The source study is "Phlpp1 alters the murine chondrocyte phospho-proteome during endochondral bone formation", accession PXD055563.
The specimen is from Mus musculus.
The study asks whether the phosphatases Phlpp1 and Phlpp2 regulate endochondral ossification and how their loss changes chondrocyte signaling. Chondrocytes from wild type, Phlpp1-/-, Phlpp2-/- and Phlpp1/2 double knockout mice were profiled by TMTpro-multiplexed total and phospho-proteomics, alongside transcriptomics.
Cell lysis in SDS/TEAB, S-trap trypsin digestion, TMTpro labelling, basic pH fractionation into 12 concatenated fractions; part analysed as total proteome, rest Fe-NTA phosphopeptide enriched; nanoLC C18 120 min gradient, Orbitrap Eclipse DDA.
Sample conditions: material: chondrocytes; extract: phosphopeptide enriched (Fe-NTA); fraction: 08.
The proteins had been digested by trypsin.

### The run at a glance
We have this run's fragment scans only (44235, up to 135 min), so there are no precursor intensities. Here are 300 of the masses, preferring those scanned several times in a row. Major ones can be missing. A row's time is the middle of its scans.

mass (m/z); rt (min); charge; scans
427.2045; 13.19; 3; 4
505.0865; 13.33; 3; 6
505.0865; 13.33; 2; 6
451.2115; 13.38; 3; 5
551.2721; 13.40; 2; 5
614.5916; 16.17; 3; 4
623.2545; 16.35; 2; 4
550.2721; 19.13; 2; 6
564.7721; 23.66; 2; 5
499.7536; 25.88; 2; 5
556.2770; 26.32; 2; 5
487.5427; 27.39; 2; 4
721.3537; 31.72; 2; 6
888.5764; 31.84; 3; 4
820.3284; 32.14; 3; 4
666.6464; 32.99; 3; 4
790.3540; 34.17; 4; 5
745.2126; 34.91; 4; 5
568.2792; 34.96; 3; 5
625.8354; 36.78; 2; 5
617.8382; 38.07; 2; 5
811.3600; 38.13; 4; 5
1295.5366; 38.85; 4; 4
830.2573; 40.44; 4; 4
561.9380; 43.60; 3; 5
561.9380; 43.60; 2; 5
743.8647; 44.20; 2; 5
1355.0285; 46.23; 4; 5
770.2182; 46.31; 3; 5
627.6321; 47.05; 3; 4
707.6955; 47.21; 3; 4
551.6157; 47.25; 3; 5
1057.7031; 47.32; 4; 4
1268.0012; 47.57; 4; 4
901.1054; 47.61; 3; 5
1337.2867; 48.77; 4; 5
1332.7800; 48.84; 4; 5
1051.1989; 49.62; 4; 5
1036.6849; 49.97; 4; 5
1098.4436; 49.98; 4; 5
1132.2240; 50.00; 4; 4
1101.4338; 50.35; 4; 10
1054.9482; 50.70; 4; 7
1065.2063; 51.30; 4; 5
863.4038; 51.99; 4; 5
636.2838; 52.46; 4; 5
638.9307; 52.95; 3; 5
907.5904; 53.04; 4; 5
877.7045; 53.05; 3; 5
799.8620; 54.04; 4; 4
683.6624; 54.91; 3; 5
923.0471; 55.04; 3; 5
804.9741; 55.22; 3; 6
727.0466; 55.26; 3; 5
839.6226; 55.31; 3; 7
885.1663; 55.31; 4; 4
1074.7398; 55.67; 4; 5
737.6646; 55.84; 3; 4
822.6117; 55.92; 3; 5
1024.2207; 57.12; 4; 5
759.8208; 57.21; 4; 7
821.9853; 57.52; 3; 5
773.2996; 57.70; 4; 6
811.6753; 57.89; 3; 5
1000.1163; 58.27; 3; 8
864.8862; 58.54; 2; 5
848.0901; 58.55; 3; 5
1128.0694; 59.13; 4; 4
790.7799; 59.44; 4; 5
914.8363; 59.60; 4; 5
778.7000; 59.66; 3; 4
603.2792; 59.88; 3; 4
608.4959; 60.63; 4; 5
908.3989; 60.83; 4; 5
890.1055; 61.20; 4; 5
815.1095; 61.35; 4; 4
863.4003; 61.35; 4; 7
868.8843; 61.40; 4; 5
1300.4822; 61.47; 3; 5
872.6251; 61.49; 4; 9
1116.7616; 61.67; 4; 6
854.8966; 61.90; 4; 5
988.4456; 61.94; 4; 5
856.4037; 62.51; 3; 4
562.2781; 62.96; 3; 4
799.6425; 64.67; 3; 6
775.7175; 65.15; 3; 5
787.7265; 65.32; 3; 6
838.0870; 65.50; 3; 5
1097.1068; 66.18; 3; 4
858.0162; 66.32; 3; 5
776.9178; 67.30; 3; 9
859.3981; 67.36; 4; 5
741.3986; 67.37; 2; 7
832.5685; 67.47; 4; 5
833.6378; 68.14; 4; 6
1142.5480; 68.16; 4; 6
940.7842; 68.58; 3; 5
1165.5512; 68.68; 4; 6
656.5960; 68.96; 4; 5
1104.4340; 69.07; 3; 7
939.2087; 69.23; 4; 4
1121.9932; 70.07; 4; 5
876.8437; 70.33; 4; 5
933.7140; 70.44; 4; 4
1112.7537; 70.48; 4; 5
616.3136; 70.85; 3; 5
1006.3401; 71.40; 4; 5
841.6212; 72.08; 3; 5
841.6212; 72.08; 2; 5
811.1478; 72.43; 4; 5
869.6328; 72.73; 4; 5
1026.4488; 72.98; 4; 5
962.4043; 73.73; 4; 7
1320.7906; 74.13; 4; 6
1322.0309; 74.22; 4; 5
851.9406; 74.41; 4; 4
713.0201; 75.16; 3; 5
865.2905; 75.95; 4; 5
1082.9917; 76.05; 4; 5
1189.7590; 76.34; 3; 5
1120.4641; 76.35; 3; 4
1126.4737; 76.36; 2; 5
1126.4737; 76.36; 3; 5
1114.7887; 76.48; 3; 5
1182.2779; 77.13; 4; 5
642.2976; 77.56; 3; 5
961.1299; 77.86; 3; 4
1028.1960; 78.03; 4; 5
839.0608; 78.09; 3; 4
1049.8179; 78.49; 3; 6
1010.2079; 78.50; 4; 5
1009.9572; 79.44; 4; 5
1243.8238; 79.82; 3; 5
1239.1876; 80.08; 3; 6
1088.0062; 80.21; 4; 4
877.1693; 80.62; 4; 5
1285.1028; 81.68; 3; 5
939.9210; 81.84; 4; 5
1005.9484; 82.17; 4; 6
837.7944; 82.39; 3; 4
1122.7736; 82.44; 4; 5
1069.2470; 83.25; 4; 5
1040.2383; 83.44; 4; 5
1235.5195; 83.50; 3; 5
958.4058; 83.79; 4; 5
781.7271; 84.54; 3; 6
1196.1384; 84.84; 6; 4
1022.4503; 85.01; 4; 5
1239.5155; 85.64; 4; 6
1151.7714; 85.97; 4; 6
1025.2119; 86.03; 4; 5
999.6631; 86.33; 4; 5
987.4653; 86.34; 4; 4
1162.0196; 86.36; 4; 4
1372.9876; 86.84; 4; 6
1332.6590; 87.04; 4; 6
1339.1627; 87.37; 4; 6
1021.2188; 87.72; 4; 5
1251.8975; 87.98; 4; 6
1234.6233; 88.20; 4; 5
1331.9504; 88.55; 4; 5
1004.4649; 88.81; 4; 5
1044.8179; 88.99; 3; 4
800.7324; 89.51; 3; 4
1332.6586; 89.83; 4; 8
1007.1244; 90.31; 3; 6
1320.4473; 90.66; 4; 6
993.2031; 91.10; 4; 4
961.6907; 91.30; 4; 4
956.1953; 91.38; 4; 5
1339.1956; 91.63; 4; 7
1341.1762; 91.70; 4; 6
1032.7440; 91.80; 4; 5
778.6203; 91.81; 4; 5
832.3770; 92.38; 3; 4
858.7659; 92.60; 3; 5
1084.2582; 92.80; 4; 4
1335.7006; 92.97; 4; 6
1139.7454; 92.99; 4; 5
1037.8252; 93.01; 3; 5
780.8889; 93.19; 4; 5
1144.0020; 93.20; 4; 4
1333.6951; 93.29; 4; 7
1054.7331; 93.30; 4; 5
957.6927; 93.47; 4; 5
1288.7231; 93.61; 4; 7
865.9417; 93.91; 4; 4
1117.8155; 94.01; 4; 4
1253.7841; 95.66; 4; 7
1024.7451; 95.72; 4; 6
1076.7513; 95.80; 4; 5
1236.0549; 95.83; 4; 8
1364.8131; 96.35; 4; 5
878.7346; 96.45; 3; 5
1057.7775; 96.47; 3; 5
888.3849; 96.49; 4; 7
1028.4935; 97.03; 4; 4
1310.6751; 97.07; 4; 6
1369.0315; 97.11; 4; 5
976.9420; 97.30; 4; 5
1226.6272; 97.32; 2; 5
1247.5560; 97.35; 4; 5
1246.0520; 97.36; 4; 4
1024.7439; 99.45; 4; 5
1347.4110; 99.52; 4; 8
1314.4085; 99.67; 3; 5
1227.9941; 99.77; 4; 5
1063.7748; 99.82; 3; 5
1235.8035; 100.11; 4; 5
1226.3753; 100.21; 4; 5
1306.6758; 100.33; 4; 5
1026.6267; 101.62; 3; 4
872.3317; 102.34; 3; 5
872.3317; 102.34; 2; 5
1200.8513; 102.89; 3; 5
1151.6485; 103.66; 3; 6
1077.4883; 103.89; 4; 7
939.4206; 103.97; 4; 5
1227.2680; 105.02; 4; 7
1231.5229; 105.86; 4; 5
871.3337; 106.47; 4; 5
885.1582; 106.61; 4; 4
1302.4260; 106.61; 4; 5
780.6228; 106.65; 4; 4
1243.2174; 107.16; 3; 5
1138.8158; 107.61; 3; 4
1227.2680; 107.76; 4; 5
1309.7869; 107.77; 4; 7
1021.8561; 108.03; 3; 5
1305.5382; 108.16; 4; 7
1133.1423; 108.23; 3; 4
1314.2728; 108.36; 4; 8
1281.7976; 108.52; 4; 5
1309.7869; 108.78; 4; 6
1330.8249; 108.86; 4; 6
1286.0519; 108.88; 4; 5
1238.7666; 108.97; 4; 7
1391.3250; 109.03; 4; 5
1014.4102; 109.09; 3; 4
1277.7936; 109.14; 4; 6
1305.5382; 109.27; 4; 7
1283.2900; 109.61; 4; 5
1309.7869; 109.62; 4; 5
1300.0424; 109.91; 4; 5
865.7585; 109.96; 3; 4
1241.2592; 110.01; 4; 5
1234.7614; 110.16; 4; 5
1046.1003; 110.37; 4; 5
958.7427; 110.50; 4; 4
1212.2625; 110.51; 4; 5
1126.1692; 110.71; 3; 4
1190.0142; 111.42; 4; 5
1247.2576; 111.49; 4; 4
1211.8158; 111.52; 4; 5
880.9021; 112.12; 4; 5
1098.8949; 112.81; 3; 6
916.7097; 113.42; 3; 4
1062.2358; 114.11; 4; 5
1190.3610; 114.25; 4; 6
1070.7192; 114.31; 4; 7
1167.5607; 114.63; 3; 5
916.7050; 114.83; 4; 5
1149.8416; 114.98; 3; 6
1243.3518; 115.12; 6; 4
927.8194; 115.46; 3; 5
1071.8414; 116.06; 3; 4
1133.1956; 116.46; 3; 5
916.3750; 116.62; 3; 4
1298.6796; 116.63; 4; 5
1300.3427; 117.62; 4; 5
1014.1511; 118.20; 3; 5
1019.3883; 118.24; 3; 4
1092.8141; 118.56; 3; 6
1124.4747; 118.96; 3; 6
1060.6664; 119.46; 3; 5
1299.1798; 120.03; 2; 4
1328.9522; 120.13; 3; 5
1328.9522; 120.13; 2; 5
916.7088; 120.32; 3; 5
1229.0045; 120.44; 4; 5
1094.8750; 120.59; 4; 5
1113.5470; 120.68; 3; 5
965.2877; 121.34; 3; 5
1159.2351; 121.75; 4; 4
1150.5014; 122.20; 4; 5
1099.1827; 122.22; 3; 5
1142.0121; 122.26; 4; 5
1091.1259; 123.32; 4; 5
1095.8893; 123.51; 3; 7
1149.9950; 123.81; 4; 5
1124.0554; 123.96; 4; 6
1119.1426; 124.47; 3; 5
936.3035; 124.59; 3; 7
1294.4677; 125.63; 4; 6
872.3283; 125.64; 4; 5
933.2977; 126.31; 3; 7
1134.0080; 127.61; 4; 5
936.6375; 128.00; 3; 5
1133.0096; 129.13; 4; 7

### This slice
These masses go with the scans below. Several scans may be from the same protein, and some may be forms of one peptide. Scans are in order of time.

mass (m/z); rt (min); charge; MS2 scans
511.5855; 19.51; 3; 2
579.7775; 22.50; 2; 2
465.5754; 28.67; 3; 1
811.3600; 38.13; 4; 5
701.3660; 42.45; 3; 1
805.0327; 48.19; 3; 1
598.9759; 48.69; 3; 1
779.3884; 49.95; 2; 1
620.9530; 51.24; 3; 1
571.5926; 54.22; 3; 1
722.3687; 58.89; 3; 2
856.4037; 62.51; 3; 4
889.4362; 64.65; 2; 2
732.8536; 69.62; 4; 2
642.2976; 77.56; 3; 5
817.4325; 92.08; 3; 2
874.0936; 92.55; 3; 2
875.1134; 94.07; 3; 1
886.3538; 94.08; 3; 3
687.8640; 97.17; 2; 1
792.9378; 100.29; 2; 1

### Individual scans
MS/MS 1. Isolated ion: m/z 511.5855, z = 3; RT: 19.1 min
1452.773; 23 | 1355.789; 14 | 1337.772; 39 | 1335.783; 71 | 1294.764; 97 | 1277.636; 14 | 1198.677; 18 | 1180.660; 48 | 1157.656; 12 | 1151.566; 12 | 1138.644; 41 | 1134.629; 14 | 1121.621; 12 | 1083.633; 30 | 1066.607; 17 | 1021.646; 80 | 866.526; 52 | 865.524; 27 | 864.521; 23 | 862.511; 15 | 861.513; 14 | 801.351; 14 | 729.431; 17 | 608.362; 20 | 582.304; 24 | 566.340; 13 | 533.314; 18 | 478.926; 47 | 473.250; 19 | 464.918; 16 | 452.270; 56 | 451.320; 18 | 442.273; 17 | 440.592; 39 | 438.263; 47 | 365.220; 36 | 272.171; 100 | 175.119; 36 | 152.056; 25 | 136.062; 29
Likeliest peptide: [+304.2071]-NART[+79.9663]PRT[+79.9663]PR
Reliability: 85%
Runners-up: another sequence or form (confidence 15%)
Source protein: La-related protein 1 (Larp1, Q6ZQ58)
Annotated peaks:
175.12 → y1
272.17 → y2
608.36 → y5-H3PO4
473.25 → y7-H3PO4++
729.43 → b4-H3PO4
365.22 → b4-H3PO4++
582.30 → b7-H3PO4++
478.93 → parent-H3PO4+++

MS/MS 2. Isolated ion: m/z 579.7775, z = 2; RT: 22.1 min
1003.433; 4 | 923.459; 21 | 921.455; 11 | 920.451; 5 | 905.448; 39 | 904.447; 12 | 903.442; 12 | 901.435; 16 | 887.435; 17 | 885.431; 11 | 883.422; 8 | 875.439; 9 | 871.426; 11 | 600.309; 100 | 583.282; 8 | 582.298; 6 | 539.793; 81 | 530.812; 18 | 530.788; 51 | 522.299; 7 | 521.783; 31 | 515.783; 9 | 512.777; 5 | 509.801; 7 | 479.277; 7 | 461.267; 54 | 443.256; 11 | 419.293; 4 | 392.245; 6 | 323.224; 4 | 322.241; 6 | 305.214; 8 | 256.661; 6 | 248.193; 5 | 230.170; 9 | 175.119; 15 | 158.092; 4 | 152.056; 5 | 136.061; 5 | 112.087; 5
Likeliest peptide: [+304.2071]-SS[+79.9663]PPSSGR
Reliability: 85%
Runners-up: another sequence or form (confidence 15%)
Source protein: Lipolysis-stimulated lipoprotein receptor (Lsr, Q99KG5)
Annotated peaks:
175.12 → y1
600.31 → y6
392.25 → b1
158.09 → y1-NH3
582.30 → y6-H2O
583.28 → y6-NH3
461.27 → b2-H3PO4
530.79 → parent-H3PO4++
112.09 → R-NH3 immonium
305.21 → cleaved tag

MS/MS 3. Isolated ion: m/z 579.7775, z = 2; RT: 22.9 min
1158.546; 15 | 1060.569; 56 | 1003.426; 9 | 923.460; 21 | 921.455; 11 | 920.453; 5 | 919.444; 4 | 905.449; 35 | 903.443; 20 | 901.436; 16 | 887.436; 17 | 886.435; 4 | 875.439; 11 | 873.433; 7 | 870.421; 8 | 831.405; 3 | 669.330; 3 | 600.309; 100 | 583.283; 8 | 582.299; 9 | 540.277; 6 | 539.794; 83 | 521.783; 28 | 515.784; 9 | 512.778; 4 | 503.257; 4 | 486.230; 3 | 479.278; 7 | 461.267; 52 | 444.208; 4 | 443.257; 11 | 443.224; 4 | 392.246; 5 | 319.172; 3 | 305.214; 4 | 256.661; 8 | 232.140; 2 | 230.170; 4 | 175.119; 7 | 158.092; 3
Same precursor as scan 2. Shared peaks include that scan's b1, y1 and y6.
Likeliest peptide: [+304.2071]-SS[+79.9663]PPSSGR
Reliability: 99%
Runners-up: none found
Source protein: Lipolysis-stimulated lipoprotein receptor (Lsr, Q99KG5)
Annotated peaks:
175.12 → y1
232.14 → y2
319.17 → y3
503.26 → y5
600.31 → y6
392.25 → b1
158.09 → y1-NH3
486.23 → y5-NH3
582.30 → y6-H2O
583.28 → y6-NH3
669.33 → y7-H3PO4
461.27 → b2-H3PO4
1158.55 → parent
305.21 → cleaved tag

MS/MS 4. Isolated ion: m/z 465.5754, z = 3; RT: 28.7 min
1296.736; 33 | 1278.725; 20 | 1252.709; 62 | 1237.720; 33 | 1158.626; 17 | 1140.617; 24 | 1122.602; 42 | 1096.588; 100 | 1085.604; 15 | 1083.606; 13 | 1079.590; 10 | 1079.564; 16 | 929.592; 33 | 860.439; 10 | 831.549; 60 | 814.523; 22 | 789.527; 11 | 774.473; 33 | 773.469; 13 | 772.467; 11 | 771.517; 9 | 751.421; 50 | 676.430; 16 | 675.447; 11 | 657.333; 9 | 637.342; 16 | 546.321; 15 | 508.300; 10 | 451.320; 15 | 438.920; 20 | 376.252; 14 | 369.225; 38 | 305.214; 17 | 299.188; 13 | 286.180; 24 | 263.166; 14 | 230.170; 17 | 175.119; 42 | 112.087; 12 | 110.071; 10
Likeliest peptide: [+304.2071]-ATS[+79.9663]PERPPR
Reliability: 90%
Runners-up: [+304.2071]-AT[+79.9663]SPERPPR (confidence 10%)
Source protein: Unconventional myosin-XVIIIa (Myo18a, A0A4Y5WWJ7)
Annotated peaks for the leading candidate:
175.12 → y1
369.23 → y3
263.17 → y4++
751.42 → y6
376.25 → b1
508.30 → y4-NH3
637.34 → y5-NH3
546.32 → b3-H3PO4
112.09 → R-NH3 immonium
305.21 → cleaved tag

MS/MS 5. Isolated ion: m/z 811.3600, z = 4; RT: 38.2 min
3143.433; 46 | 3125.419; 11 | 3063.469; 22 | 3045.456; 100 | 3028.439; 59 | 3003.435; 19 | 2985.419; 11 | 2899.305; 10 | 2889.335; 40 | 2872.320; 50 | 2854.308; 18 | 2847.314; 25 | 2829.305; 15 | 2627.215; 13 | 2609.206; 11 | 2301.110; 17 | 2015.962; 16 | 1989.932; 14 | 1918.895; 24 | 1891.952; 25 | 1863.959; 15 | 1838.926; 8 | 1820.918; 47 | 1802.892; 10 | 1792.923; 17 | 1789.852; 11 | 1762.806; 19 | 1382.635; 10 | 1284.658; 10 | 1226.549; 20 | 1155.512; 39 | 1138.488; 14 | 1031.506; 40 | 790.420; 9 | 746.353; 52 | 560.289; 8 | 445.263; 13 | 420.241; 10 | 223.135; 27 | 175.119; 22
Likeliest peptide: [+304.2071]-DGAERES[+79.9663]PRPPAAAEAPAGS[+79.9663]DGEDGGRR
Reliability: 90%
Runners-up: none found
Source protein: La-related protein 1 (Larp1, Q6ZQ58)
Annotated peaks:
175.12 → y1
445.26 → y4
223.14 → y4++
560.29 → y5
746.35 → y7
420.24 → b1
1382.64 → b9
1789.85 → b14
1918.90 → b15
1989.93 → b16
1155.51 → y12-H3PO4
1762.81 → y19-H3PO4
2015.96 → y21-H3PO4
1031.51 → b7-H3PO4
1284.66 → b9-H3PO4
1820.92 → b15-H3PO4
1891.95 → b16-H3PO4

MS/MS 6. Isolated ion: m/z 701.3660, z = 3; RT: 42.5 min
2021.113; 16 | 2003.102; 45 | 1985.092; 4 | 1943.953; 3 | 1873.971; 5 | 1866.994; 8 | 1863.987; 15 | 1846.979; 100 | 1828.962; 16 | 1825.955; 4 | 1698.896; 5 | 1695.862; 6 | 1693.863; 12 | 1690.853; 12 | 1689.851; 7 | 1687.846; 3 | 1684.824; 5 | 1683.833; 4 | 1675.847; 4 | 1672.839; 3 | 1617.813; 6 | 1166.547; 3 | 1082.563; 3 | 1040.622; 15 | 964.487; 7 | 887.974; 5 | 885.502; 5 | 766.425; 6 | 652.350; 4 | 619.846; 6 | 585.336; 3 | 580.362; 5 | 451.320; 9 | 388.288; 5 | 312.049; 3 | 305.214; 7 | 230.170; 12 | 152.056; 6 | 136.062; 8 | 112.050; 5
Likeliest peptide: [+304.2071]-TK[+304.2071]SDES[+79.9663]GEEK[+304.2071]
Reliability: 90%
Runners-up: none found
Source protein: La-related protein 1 (Larp1, Q6ZQ58)
Annotated peaks:
451.32 → y1
580.36 → y2
766.43 → y4
1040.62 → b4
585.34 → b5++
964.49 → y6-H3PO4
1166.55 → y8-H3PO4
619.85 → b6-H3PO4++
305.21 → cleaved tag

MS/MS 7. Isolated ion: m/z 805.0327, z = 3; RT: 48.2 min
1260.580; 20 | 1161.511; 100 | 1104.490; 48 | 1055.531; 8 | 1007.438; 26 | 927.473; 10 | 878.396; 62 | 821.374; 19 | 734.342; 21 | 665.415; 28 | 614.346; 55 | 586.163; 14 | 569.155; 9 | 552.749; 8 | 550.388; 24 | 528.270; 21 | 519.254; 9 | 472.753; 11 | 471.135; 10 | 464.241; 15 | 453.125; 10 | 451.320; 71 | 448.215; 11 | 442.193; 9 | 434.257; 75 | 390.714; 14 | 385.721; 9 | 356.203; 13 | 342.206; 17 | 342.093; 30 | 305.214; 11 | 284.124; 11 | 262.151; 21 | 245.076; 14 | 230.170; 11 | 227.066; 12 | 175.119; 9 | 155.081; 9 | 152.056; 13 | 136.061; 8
Likeliest peptide: [+304.2071]-EPT[+79.9663]PSEQVGPEGSGSAAGESR
Reliability: 95%
Runners-up: [+304.2071]-EPTPS[+79.9663]EQVGPEGSGSAAGESR (confidence 5%)
Source protein: UBX domain-containing protein 1 (Ubxn1, Q922Y1)
Annotated peaks for the leading candidate:
175.12 → y1
262.15 → y2
448.22 → y4
519.25 → y5
734.34 → y8
821.37 → y9
878.40 → y10
1007.44 → y11
1104.49 → y12
552.75 → y12++
1161.51 → y13
1260.58 → y14
434.26 → b1
614.35 → b3-H3PO4
927.47 → b6-H3PO4
1055.53 → b7-H3PO4
155.08 → int GP
284.12 → int GPE
442.19 → int PSEQ
305.21 → cleaved tag

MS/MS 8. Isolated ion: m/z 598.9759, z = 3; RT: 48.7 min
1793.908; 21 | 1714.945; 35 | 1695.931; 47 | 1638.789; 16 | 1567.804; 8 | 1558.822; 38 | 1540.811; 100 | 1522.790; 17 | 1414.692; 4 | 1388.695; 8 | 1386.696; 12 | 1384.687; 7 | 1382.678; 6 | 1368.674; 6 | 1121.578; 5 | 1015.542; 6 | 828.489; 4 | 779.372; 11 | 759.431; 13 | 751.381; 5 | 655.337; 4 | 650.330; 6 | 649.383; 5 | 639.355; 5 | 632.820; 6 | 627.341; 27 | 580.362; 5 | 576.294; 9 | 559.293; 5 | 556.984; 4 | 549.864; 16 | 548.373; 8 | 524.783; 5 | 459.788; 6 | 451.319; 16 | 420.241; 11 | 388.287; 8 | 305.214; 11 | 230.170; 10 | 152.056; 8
Likeliest peptide: [+304.2071]-DTEELRS[+79.9663]EK[+304.2071]
Reliability: 90%
Runners-up: none found
Source protein: Serine/threonine-protein kinase MRCK alpha (Cdc42bpa, Q3UU96)
Annotated peaks:
451.32 → y1
580.36 → y2
420.24 → b1
650.33 → b3
779.37 → b4
524.78 → b6++
649.38 → y3-H3PO4
459.79 → y5-H3PO4++
639.36 → y8-H3PO4++
559.29 → b7-H3PO4++
751.38 → a4
305.21 → cleaved tag

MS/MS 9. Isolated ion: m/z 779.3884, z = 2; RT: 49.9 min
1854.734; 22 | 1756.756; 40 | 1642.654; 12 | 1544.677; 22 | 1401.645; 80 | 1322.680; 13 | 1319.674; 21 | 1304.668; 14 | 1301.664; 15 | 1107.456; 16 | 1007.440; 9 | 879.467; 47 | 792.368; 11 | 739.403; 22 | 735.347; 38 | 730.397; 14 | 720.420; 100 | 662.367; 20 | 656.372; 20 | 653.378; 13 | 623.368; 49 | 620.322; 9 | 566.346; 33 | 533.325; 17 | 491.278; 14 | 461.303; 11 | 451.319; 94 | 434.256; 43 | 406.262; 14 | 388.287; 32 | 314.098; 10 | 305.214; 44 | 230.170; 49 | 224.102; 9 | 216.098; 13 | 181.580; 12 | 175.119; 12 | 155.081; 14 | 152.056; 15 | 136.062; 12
Likeliest peptide: [+304.2071]-EVEY[+79.9663]SDK[+304.2071]
Reliability: 98%
Runners-up: none found
Source protein: Ephrin type-B receptor 4 (Ephb4, P54761)
Annotated peaks:
451.32 → y1
566.35 → y2
653.38 → y3
434.26 → b1
533.33 → b2
662.37 → b3
1107.46 → b6
1007.44 → y5-H2O
406.26 → a1
730.40 → parent-H3PO4++
305.21 → cleaved tag

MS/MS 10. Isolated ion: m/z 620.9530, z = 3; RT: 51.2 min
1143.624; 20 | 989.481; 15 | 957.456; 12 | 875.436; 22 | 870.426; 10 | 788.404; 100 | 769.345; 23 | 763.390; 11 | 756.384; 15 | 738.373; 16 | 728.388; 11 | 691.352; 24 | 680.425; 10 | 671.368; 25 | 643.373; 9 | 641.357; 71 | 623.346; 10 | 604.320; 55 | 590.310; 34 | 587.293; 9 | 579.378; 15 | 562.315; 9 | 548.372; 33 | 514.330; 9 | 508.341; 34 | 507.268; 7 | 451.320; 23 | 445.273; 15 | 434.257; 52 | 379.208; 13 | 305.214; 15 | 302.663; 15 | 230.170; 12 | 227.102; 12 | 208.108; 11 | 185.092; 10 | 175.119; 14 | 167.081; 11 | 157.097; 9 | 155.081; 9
Likeliest peptide: [+304.2071]-ESSPS[+79.9663]NSPSPQGFR
Reliability: 50%
Runners-up: [+304.2071]-ESS[+79.9663]PSNSPSPQGFR (confidence 40%); [+304.2071]-ES[+79.9663]SPSNSPSPQGFR (confidence 5%)
Source protein: Rab11 family-interacting protein 1 (Rab11fip1, Q9D620)
Annotated peaks for the leading candidate:
175.12 → y1
379.21 → y3
507.27 → y4
604.32 → y5
302.66 → y5++
691.35 → y6
788.40 → y7
875.44 → y8
989.48 → y9
434.26 → b1
587.29 → y5-NH3
590.31 → b3-H2O
157.10 → int SP-CO
167.08 → int SP-H2O
185.09 → int SP
305.21 → cleaved tag

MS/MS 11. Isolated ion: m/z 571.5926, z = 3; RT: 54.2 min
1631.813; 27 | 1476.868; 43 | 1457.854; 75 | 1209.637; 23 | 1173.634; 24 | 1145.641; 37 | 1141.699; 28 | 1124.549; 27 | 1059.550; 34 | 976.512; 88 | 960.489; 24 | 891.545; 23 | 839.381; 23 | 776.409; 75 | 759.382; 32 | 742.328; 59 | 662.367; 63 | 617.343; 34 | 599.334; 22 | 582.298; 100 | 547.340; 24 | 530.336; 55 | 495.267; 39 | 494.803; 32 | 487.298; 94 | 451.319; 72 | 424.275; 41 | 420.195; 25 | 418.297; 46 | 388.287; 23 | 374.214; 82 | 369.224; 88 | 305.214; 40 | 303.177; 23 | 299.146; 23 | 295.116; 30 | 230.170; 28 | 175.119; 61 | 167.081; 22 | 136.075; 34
Likeliest peptide: [+304.2071]-LEDNPC[+57.0215]SGS[+79.9663]PPR
Reliability: 98%
Runners-up: none found
Source protein: CTD small phosphatase-like protein 2 (Ctdspl2, Q8BG15)
Annotated peaks:
175.12 → y1
369.22 → y3
418.30 → b1
547.34 → b2
662.37 → b3
776.41 → b4
495.27 → y5-H3PO4
582.30 → y6-H3PO4
742.33 → y7-H3PO4
839.38 → y8-H3PO4
420.20 → y8-H3PO4++
759.38 → b4-NH3
305.21 → cleaved tag

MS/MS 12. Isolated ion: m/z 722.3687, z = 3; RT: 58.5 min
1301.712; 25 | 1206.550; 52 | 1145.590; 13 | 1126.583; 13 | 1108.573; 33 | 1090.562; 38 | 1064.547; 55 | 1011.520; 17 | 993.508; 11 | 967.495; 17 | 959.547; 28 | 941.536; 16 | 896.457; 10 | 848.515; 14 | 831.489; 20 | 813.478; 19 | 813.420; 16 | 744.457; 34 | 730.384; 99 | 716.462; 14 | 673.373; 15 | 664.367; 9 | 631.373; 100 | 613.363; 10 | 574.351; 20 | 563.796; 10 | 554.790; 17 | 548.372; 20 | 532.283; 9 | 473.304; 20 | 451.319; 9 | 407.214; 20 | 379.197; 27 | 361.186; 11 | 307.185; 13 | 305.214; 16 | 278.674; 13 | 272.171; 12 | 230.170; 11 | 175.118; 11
Likeliest peptide: [+304.2071]-PATGISQPPTT[+79.9663]PTGQATR
Reliability: 98%
Runners-up: none found
Source protein: La-related protein 1 (Larp1, Q6ZQ58)
Annotated peaks:
175.12 → y1
532.28 → y5
730.38 → y7
1206.55 → y11
473.30 → b2
574.35 → b3
631.37 → b4
744.46 → b5
831.49 → b6
959.55 → b7
813.42 → y8-H3PO4
407.21 → y8-H3PO4++
1011.52 → y10-H3PO4
1108.57 → y11-H3PO4
554.79 → y11-H3PO4++
613.36 → b4-H2O
813.48 → b6-H2O
941.54 → b7-H2O
716.46 → a5
305.21 → cleaved tag

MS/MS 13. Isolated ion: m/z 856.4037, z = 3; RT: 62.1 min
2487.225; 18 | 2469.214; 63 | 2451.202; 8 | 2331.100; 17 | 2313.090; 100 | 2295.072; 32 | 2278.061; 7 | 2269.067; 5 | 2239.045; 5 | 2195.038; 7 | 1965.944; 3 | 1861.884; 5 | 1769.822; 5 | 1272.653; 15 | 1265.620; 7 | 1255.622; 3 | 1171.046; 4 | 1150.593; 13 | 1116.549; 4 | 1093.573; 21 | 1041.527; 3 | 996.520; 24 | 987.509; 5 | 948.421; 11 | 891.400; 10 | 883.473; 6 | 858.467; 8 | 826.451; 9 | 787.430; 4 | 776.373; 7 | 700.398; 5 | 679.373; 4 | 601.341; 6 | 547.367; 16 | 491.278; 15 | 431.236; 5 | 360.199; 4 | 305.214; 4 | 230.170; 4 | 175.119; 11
Likeliest peptide: [+304.2071]-S[+79.9663]FSASQSTDREEASPVTEVR
Reliability: 50%
Runners-up: [+304.2071]-SFS[+79.9663]ASQSTDREEASPVTEVR (confidence 25%); [+304.2071]-SFSAS[+79.9663]QSTDREEASPVTEVR (confidence 15%); [+304.2071]-SFSASQS[+79.9663]TDREEASPVTEVR (confidence 5%)
Source protein: Zinc finger and BTB domain containing 21 (Zbtb21, E9Q444)
Annotated peaks for the leading candidate:
175.12 → y1
700.40 → y6
787.43 → y7
858.47 → y8
987.51 → y9
1116.55 → y10
1272.65 → y11
1861.88 → y17
1255.62 → y11-NH3
679.37 → b4-H3PO4
1769.82 → b14-H3PO4
1965.94 → b16-H3PO4
305.21 → cleaved tag

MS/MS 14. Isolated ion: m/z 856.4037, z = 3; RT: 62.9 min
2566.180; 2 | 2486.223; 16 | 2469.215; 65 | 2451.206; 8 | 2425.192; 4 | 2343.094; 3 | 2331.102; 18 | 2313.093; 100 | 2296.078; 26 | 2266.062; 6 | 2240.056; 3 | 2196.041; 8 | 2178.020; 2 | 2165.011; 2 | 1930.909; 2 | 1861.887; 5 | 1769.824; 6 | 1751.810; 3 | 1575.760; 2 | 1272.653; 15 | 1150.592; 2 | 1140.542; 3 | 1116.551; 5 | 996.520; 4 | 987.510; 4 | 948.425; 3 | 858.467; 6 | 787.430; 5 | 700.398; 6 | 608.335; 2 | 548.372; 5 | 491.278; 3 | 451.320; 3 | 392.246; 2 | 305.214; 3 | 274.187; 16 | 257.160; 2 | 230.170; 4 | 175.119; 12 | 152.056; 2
Likeliest peptide: [+304.2071]-SFS[+79.9663]ASQSTDREEASPVTEVR
Reliability: 80%
Runners-up: [+304.2071]-SFSAS[+79.9663]QSTDREEASPVTEVR (confidence 15%)
Source protein: Zinc finger and BTB domain containing 21 (Zbtb21, E9Q444)
Annotated peaks for the leading candidate:
175.12 → y1
274.19 → y2
700.40 → y6
787.43 → y7
858.47 → y8
987.51 → y9
1116.55 → y10
1272.65 → y11
1575.76 → y14
1861.89 → y17
392.25 → b1
257.16 → y2-NH3
1930.91 → y18-H3PO4
608.34 → b3-H3PO4
1769.82 → b14-H3PO4
2196.04 → b18-H3PO4
305.21 → cleaved tag

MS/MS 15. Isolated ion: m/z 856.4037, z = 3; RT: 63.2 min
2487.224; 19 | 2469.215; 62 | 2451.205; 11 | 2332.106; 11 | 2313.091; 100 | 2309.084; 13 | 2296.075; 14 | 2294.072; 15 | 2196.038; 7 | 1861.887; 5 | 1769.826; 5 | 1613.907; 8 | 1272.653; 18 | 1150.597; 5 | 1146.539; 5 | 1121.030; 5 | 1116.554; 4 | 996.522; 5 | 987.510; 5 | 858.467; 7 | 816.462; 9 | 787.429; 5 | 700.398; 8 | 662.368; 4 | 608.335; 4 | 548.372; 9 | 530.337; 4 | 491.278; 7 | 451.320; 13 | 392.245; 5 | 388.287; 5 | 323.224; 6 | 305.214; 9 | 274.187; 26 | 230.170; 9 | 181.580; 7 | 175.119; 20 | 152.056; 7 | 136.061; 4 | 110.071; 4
Likeliest peptide: [+304.2071]-SFS[+79.9663]ASQSTDREEASPVTEVR
Reliability: 80%
Runners-up: [+304.2071]-SFSAS[+79.9663]QSTDREEASPVTEVR (confidence 10%)
Source protein: Zinc finger and BTB domain containing 21 (Zbtb21, E9Q444)
Annotated peaks for the leading candidate:
175.12 → y1
274.19 → y2
700.40 → y6
787.43 → y7
858.47 → y8
987.51 → y9
1116.55 → y10
1272.65 → y11
1861.89 → y17
392.25 → b1
608.34 → b3-H3PO4
1769.83 → b14-H3PO4
2196.04 → b18-H3PO4
305.21 → cleaved tag

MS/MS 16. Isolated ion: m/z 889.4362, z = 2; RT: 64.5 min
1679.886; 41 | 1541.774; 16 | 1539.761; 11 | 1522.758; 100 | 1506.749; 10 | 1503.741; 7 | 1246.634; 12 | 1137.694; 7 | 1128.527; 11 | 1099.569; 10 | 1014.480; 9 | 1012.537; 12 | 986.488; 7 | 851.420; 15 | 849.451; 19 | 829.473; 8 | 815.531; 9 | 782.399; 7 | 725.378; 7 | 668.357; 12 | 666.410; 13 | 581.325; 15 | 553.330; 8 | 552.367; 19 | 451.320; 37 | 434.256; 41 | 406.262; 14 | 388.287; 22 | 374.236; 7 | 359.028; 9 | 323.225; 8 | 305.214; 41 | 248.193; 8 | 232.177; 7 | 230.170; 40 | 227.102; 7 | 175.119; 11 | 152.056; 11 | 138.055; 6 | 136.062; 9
Likeliest peptide: [+304.2071]-EFSGGS[+79.9663]YNTK[+304.2071]
Reliability: 99%
Runners-up: none found
Source protein: Serine/threonine-protein kinase MRCK alpha (Cdc42bpa, Q3UU96)
Annotated peaks:
451.32 → y1
552.37 → y2
666.41 → y3
829.47 → y4
434.26 → b1
581.33 → b2
668.36 → b3
725.38 → b4
782.40 → b5
1012.54 → y7-H3PO4
1099.57 → y8-H3PO4
1246.63 → y9-H3PO4
851.42 → b6-H3PO4
1014.48 → b7-H3PO4
1128.53 → b8-H3PO4
406.26 → a1
553.33 → a2
305.21 → cleaved tag

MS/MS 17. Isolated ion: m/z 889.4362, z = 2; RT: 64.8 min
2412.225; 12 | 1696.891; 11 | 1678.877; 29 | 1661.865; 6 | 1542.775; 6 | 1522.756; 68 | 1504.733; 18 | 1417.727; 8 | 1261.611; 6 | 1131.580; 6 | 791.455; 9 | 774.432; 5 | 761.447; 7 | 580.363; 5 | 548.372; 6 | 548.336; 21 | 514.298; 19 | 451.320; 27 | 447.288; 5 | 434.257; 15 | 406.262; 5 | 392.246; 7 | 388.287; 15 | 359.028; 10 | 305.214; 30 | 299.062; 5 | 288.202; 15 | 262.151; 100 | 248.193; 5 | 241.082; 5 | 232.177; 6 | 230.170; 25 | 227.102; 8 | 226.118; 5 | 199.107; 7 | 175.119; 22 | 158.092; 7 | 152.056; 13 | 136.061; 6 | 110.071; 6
Likeliest peptide: [+304.2071]-EFS[+79.9663]GGSYNTK[+304.2071]
Reliability: 25%
Runners-up: [+304.2071]-EFSGGSY[+79.9663]NTK[+304.2071] (confidence 15%); [+304.2071]-EFSGGS[+79.9663]YNTK[+304.2071] (confidence 10%); [+304.2071]-EFSGGSYNT[+79.9663]K[+304.2071] (confidence 10%); another sequence or form (confidence 40%)
Source protein: Serine/threonine-protein kinase MRCK alpha (Cdc42bpa, Q3UU96), if the peptide is right
Annotated peaks for the leading candidate:
451.32 → y1
434.26 → b1
406.26 → a1
305.21 → cleaved tag

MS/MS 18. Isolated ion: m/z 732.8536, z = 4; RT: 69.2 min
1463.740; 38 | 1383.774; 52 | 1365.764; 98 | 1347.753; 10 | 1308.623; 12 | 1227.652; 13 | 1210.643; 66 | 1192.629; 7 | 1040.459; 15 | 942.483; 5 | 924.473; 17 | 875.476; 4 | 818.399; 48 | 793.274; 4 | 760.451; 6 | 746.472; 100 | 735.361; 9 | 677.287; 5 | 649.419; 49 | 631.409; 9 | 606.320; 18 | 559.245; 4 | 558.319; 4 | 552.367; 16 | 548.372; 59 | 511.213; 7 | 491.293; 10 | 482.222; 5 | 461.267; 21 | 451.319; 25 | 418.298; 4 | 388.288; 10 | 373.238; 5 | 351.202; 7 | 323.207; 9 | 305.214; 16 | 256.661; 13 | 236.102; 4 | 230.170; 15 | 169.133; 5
Likeliest peptide: [+304.2071]-SS[+79.9663]PPATDPGPVPSS[+79.9663]PSQEPPTK[+304.2071]
Reliability: 50%
Runners-up: [+304.2071]-SS[+79.9663]PPATDPGPVPS[+79.9663]SPSQEPPTK[+304.2071] (confidence 15%); [+304.2071]-SS[+79.9663]PPATDPGPVPSSPS[+79.9663]QEPPTK[+304.2071] (confidence 10%); [+304.2071]-S[+79.9663]SPPATDPGPVPSS[+79.9663]PSQEPPTK[+304.2071] (confidence 5%); another sequence or form (confidence 20%)
Source protein: UBX domain-containing protein 1 (Ubxn1, Q922Y1)
Annotated peaks for the leading candidate:
451.32 → y1
552.37 → y2
649.42 → y3
746.47 → y4
559.25 → b2
1040.46 → b7
631.41 → y3-H2O
461.27 → b2-H3PO4
558.32 → b3-H3PO4
942.48 → b7-H3PO4
351.20 → int PGPV
482.22 → int PPATD
305.21 → cleaved tag

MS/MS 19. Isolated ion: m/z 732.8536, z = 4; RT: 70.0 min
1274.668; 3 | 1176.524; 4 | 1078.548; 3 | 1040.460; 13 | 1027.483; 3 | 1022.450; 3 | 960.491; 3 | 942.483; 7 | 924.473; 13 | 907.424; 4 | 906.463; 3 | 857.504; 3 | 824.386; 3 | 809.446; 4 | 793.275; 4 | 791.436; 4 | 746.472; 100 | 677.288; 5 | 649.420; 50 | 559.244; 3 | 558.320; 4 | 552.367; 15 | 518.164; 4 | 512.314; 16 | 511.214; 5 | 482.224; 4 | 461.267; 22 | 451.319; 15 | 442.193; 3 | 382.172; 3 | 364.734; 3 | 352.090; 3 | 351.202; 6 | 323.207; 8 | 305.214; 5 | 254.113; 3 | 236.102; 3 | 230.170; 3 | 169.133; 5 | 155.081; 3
Likeliest peptide: [+304.2071]-SS[+79.9663]PPATDPGPVPSS[+79.9663]PSQEPPTK[+304.2071]
Reliability: 50%
Runners-up: [+304.2071]-SS[+79.9663]PPATDPGPVPS[+79.9663]SPSQEPPTK[+304.2071] (confidence 10%); [+304.2071]-SS[+79.9663]PPATDPGPVPSSPS[+79.9663]QEPPTK[+304.2071] (confidence 10%); [+304.2071]-S[+79.9663]SPPATDPGPVPSS[+79.9663]PSQEPPTK[+304.2071] (confidence 10%); another sequence or form (confidence 20%)
Source protein: UBX domain-containing protein 1 (Ubxn1, Q922Y1)
Annotated peaks for the leading candidate:
451.32 → y1
552.37 → y2
649.42 → y3
746.47 → y4
559.24 → b2
824.39 → b5
1040.46 → b7
364.73 → y4-H2O++
857.50 → y5-H2O
461.27 → b2-H3PO4
558.32 → b3-H3PO4
907.42 → b6-H2O
942.48 → b7-H3PO4
1022.45 → b7-H2O
1176.52 → b9-H2O
155.08 → int PG
351.20 → int PGPV
352.09 → int PSS[+79.9663]
442.19 → int PSQE
482.22 → int PPATD
305.21 → cleaved tag

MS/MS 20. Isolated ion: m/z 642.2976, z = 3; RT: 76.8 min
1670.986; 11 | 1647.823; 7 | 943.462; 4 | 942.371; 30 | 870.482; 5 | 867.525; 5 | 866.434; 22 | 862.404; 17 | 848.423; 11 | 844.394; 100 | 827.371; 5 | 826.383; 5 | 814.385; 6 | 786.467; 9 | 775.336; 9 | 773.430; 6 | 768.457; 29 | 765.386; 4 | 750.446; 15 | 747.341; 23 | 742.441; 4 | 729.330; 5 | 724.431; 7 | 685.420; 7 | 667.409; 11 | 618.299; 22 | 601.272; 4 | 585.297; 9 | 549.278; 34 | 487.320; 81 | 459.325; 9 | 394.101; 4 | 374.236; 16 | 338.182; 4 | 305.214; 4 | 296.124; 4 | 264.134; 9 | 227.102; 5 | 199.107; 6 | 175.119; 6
Likeliest peptide: [+304.2071]-S[+79.9663]LPTTVPES[+79.9663]PNYR
Reliability: 99%
Runners-up: none found
Source protein: La-related protein 1 (Larp1, Q6ZQ58)
Annotated peaks:
175.12 → y1
338.18 → y2
549.28 → y4
942.37 → y7
585.30 → b2
618.30 → y5-H3PO4
747.34 → y6-H3PO4
844.39 → y7-H3PO4
943.46 → y8-H3PO4
487.32 → b2-H3PO4
685.42 → b4-H3PO4
765.39 → b4-H2O
786.47 → b5-H3PO4
866.43 → b5-H2O
199.11 → int PT
227.10 → int PE
394.10 → int PES[+79.9663]
305.21 → cleaved tag

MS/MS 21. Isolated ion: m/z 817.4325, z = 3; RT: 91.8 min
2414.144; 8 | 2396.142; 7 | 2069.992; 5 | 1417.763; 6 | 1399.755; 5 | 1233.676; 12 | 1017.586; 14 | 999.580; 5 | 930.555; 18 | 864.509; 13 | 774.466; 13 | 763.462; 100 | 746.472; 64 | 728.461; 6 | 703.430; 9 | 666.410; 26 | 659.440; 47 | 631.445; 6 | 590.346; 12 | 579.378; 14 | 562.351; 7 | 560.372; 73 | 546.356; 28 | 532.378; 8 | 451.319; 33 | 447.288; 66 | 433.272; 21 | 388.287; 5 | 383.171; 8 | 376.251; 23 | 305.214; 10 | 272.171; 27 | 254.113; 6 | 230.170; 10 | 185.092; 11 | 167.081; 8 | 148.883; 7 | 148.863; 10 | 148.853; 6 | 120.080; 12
Likeliest peptide: [+304.2071]-QLLSPSSFS[+79.9663]PSATPSQK[+304.2071]
Reliability: 90%
Runners-up: [+304.2071]-QLLSPSSFSPS[+79.9663]ATPSQK[+304.2071] (confidence 5%)
Source protein: DNA polymerase alpha subunit B (Pola2, P33611)
Annotated peaks for the leading candidate:
451.32 → y1
579.38 → y2
666.41 → y3
763.46 → y4
864.51 → y5
433.27 → b1
546.36 → b2
659.44 → b3
746.47 → b4
930.56 → b6
1017.59 → b7
562.35 → y2-NH3
728.46 → b4-H2O
999.58 → b7-H2O
1233.68 → b9-H3PO4
1417.76 → b11-H3PO4
631.45 → a3
167.08 → int SP-H2O
185.09 → int SP
120.08 → F immonium
305.21 → cleaved tag

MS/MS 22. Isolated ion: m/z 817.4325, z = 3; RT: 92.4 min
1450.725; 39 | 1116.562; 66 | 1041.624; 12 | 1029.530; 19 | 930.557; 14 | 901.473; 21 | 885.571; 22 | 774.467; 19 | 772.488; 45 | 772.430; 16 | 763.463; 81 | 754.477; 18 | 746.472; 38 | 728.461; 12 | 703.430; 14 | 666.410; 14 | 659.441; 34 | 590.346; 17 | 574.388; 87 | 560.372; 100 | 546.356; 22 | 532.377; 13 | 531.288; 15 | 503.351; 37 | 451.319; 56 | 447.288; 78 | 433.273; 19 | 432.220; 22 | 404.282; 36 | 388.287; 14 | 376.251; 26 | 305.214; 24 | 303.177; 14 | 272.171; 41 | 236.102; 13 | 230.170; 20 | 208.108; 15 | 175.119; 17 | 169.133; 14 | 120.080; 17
Likeliest peptide: [+304.2071]-QLLSPSSFSPSAT[+79.9663]PSQK[+304.2071]
Reliability: 40%
Runners-up: [+304.2071]-QLLSPSSFS[+79.9663]PSATPSQK[+304.2071] (confidence 35%); [+304.2071]-QLLSPSS[+79.9663]FSPSATPSQK[+304.2071] (confidence 15%); [+304.2071]-QLLSPSSFSPS[+79.9663]ATPSQK[+304.2071] (confidence 10%)
Source protein: DNA polymerase alpha subunit B (Pola2, P33611)
Annotated peaks for the leading candidate:
451.32 → y1
666.41 → y3
763.46 → y4
433.27 → b1
546.36 → b2
659.44 → b3
746.47 → b4
930.56 → b6
728.46 → b4-H2O
120.08 → F immonium
305.21 → cleaved tag

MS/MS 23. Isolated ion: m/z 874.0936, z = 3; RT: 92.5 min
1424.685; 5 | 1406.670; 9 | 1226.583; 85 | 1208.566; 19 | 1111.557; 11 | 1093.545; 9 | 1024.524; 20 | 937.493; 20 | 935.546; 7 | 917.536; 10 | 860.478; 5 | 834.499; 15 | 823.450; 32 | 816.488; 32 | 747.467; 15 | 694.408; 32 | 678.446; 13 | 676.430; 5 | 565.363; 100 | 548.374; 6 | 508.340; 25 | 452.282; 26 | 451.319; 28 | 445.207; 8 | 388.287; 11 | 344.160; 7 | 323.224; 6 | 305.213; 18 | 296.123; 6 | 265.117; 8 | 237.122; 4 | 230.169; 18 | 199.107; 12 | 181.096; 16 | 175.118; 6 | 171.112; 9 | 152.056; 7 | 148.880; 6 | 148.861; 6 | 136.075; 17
Likeliest peptide: [+304.2071]-FLEENSSDPTYTSS[+79.9663]LGGK[+304.2071]
Reliability: 90%
Runners-up: [+304.2071]-FLEENSSDPTYTS[+79.9663]SLGGK[+304.2071] (confidence 5%)
Source protein: Ephrin type-B receptor 4 (Ephb4, P54761)
Annotated peaks for the leading candidate:
451.32 → y1
508.34 → y2
678.45 → y4
452.28 → b1
565.36 → b2
694.41 → b3
823.45 → b4
937.49 → b5
1024.52 → b6
1111.56 → b7
1226.58 → b8
1424.69 → b10
747.47 → y5-H3PO4
834.50 → y6-H3PO4
935.55 → y7-H3PO4
1093.55 → b7-H2O
1208.57 → b8-H2O
1406.67 → b10-H2O
171.11 → int LG
181.10 → int PT-H2O
199.11 → int PT
237.12 → int TY-CO
265.12 → int TY
136.08 → Y immonium
305.21 → cleaved tag

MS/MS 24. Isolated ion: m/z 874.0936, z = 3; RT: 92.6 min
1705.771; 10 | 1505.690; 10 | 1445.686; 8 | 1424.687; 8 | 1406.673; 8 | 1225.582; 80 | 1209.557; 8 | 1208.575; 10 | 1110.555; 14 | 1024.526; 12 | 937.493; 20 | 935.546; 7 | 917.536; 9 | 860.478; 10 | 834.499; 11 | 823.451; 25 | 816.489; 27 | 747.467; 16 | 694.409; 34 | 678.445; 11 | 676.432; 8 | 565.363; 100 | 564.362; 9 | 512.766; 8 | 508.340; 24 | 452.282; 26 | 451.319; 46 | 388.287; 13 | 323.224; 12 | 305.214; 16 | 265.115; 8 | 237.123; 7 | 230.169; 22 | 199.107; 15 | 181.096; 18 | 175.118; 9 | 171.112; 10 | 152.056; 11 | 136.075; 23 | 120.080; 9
The same precursor as scan 23 and at about the same time. Recurring here: scan 23's b3, b4, b5, b6, b10, y1, y2 and y4.
Likeliest peptide: [+304.2071]-FLEENSSDPTYTSS[+79.9663]LGGK[+304.2071]
Reliability: 85%
Runners-up: [+304.2071]-FLEENSSDPTYTS[+79.9663]SLGGK[+304.2071] (confidence 10%)
Source protein: Ephrin type-B receptor 4 (Ephb4, P54761)
Annotated peaks for the leading candidate:
451.32 → y1
508.34 → y2
678.45 → y4
452.28 → b1
565.36 → b2
694.41 → b3
823.45 → b4
937.49 → b5
1024.53 → b6
1424.69 → b10
747.47 → y5-H3PO4
834.50 → y6-H3PO4
935.55 → y7-H3PO4
1208.58 → b8-H2O
1209.56 → b8-NH3
1406.67 → b10-H2O
171.11 → int LG
181.10 → int PT-H2O
199.11 → int PT
120.08 → F immonium
136.08 → Y immonium
305.21 → cleaved tag

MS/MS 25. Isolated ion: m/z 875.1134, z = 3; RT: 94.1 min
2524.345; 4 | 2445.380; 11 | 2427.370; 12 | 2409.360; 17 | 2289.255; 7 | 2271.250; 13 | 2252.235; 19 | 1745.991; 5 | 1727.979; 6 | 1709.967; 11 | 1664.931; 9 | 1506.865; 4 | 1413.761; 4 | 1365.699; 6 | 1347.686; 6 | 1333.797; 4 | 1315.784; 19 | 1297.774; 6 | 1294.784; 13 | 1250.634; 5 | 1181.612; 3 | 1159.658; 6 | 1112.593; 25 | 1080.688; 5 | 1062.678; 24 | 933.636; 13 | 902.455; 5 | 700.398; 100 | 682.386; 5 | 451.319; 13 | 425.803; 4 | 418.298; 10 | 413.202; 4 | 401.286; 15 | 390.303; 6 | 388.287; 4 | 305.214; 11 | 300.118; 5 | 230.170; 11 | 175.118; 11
Likeliest peptide: [+304.2071]-IK[+304.2071]T[+79.9663]EPSS[+79.9663]PLSDPSDIIR
Reliability: 50%
Runners-up: [+304.2071]-IK[+304.2071]TEPS[+79.9663]S[+79.9663]PLSDPSDIIR (confidence 40%); [+304.2071]-IK[+304.2071]T[+79.9663]EPS[+79.9663]SPLSDPSDIIR (confidence 5%)
Source protein: Zinc finger and BTB domain containing 21 (Zbtb21, E9Q444)
Annotated peaks for the leading candidate:
175.12 → y1
401.29 → y3
700.40 → y6
902.46 → y8
1112.59 → y10
418.30 → b1
425.80 → b2++
682.39 → y6-H2O
1181.61 → y11-H3PO4
1365.70 → y13-H3PO4
933.64 → b3-H3PO4
1062.68 → b4-H3PO4
1413.76 → b7-H3PO4
390.30 → a1
300.12 → int SDP
413.20 → int PLSD
305.21 → cleaved tag

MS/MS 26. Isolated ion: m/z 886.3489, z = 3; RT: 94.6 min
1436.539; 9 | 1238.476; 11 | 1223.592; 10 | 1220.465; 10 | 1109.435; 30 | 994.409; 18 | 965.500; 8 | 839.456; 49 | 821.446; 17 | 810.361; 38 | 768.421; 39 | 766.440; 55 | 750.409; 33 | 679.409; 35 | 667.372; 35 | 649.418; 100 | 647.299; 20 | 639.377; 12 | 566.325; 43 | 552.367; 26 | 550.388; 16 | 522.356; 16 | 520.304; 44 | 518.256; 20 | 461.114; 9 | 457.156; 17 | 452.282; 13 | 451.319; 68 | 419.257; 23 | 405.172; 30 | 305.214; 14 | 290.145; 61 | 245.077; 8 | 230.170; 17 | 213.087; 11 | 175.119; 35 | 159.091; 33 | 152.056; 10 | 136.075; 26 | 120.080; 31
Likeliest peptide: [+304.2071]-NTFTAWS[+79.9663]EEDS[+79.9663]DYEIDDR
Reliability: 99%
Runners-up: none found
Source protein: La-related protein 1 (Larp1, Q6ZQ58)
Annotated peaks:
175.12 → y1
290.15 → y2
405.17 → y3
518.26 → y4
647.30 → y5
810.36 → y6
419.26 → b1
520.30 → b2
667.37 → b3
768.42 → b4
839.46 → b5
994.41 → y8-H3PO4
1109.44 → y9-H3PO4
1238.48 → y10-H3PO4
750.41 → b4-H2O
821.45 → b5-H2O
1223.59 → b8-H3PO4
639.38 → a3
245.08 → int ED
120.08 → F immonium
136.08 → Y immonium
159.09 → W immonium
305.21 → cleaved tag

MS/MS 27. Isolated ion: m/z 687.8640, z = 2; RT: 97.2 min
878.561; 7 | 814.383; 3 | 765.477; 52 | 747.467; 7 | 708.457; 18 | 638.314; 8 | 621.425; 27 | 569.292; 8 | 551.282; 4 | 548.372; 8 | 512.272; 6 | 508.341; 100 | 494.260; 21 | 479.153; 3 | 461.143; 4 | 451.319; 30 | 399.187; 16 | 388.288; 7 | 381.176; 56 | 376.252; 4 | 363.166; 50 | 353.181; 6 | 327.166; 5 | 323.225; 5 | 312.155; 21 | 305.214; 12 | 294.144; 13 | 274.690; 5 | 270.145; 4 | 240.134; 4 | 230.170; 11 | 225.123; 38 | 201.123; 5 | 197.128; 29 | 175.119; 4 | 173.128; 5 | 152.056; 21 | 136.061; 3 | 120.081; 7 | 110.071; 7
Likeliest peptide: [+42.0106]-SIS[+79.9663]SLGSIGK[+304.2071]
Reliability: 45%
Runners-up: [+42.0106]-S[+79.9663]ISSLGSIGK[+304.2071] (confidence 45%); [+42.0106]-SISS[+79.9663]LGSIGK[+304.2071] (confidence 10%)
Source protein: Zinc finger protein 185 (Zfp185, G5E8W8)
Annotated peaks for the leading candidate:
451.32 → y1
508.34 → y2
621.43 → y3
708.46 → y4
765.48 → y5
878.56 → y6
747.47 → y5-H2O
225.12 → b2-H2O
312.16 → b3-H3PO4
399.19 → b4-H3PO4
479.15 → b4-H2O
512.27 → b5-H3PO4
569.29 → b6-H3PO4
173.13 → int SL-CO
201.12 → int SL
305.21 → cleaved tag

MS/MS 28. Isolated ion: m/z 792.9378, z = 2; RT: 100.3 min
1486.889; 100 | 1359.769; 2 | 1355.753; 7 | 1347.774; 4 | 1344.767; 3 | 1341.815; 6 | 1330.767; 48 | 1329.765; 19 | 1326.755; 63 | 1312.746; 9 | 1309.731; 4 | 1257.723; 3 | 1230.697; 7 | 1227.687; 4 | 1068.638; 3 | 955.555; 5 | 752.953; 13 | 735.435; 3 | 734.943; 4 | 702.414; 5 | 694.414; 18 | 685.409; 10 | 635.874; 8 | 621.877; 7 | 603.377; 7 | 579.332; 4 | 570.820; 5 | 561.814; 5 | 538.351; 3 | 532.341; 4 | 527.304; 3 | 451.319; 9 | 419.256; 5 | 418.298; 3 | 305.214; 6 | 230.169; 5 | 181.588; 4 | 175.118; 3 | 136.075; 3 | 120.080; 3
Likeliest peptide: [+304.2071]-NLALS[+79.9663]RESLVV
Reliability: 80%
Runners-up: [+304.2071]-NLALSRES[+79.9663]LVV (confidence 10%)
Source protein: Lipolysis-stimulated lipoprotein receptor (Lsr, Q99KG5)
Annotated peaks for the leading candidate:
702.41 → y6
419.26 → b1
532.34 → b2
603.38 → b3
955.56 → y9-H3PO4
1068.64 → y10-H3PO4
579.33 → b8-H3PO4++
635.87 → b9-H3PO4++
685.41 → b10-H3PO4++
305.21 → cleaved tag

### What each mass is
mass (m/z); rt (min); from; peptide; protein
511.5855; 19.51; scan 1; [+304.2071]-NART[+79.9663]PRT[+79.9663]PR; Larp1
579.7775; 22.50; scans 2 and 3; [+304.2071]-SS[+79.9663]PPSSGR; Lsr
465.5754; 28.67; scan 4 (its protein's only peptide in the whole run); [+304.2071]-ATS[+79.9663]PERPPR (site uncertain); Myo18a (rests on one peptide)
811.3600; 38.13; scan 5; [+304.2071]-DGAERES[+79.9663]PRPPAAAEAPAGS[+79.9663]DGEDGGRR; Larp1
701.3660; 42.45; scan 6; [+304.2071]-TK[+304.2071]SDES[+79.9663]GEEK[+304.2071]; Larp1
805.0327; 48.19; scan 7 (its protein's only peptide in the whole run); [+304.2071]-EPT[+79.9663]PSEQVGPEGSGSAAGESR (site uncertain); Ubxn1 (rests on one peptide)
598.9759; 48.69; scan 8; [+304.2071]-DTEELRS[+79.9663]EK[+304.2071]; Cdc42bpa
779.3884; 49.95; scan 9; [+304.2071]-EVEY[+79.9663]SDK[+304.2071]; Ephb4
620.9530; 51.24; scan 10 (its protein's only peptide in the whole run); [+304.2071]-ESSPS[+79.9663]NSPSPQGFR (site uncertain); Rab11fip1 (rests on one peptide)
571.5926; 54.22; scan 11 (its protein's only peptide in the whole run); [+304.2071]-LEDNPC[+57.0215]SGS[+79.9663]PPR; Ctdspl2 (rests on one peptide)
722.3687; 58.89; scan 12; [+304.2071]-PATGISQPPTT[+79.9663]PTGQATR; Larp1
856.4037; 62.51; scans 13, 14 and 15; [+304.2071]-SFS[+79.9663]ASQSTDREEASPVTEVR (site uncertain); Zbtb21
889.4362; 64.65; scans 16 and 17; [+304.2071]-EFSGGS[+79.9663]YNTK[+304.2071]; Cdc42bpa
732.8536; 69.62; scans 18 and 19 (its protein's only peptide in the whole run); [+304.2071]-SS[+79.9663]PPATDPGPVPSS[+79.9663]PSQEPPTK[+304.2071] (site uncertain); Ubxn1 (rests on one peptide)
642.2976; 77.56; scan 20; [+304.2071]-S[+79.9663]LPTTVPES[+79.9663]PNYR; Larp1
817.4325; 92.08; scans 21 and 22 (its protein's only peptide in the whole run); [+304.2071]-QLLSPSSFS[+79.9663]PSATPSQK[+304.2071] (site uncertain); Pola2 (rests on one peptide)
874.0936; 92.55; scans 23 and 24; [+304.2071]-FLEENSSDPTYTSS[+79.9663]LGGK[+304.2071] (site uncertain); Ephb4
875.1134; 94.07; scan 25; [+304.2071]-IK[+304.2071]T[+79.9663]EPSS[+79.9663]PLSDPSDIIR (site uncertain); Zbtb21
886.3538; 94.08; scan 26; [+304.2071]-NTFTAWS[+79.9663]EEDS[+79.9663]DYEIDDR; Larp1
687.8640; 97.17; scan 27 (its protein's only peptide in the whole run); [+42.0106]-SIS[+79.9663]SLGSIGK[+304.2071] (site uncertain); Zfp185 (rests on one peptide)
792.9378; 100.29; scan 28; [+304.2071]-NLALS[+79.9663]RESLVV (site uncertain); Lsr

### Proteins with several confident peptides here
- Scans 1, 5, 6, 12, 20 and 26: 6 peptides of La-related protein 1 (Larp1, Q6ZQ58). These scans cover residues 62-89, 196-205, 598-615, 743-764 and 1038-1055 of its 1072 residues.
- Scans 2, 3 and 28: 2 peptides of Lipolysis-stimulated lipoprotein receptor (Lsr, Q99KG5). These scans cover residues 454-461 and 584-594 of its 594 residues.
- Scans 7, 18 and 19: 2 peptides of UBX domain-containing protein 1 (Ubxn1, Q922Y1). These scans cover residues 63-83 and 187-208 of its 297 residues.
- Scans 8 and 16: 2 peptides of Serine/threonine-protein kinase MRCK alpha (Cdc42bpa, Q3UU96). These scans cover residues 934-942 and 1636-1645 of its 1719 residues. Scan 17 may belong here too.
- Scans 9, 23 and 24: 2 peptides of Ephrin type-B receptor 4 (Ephb4, P54761). These scans cover residues 571-577 and 764-781 of its 987 residues.
- Scans 13, 14, 15 and 25: 2 peptides of Zinc finger and BTB domain containing 21 (Zbtb21, E9Q444). These scans cover residues 437-473 of its 1094 residues.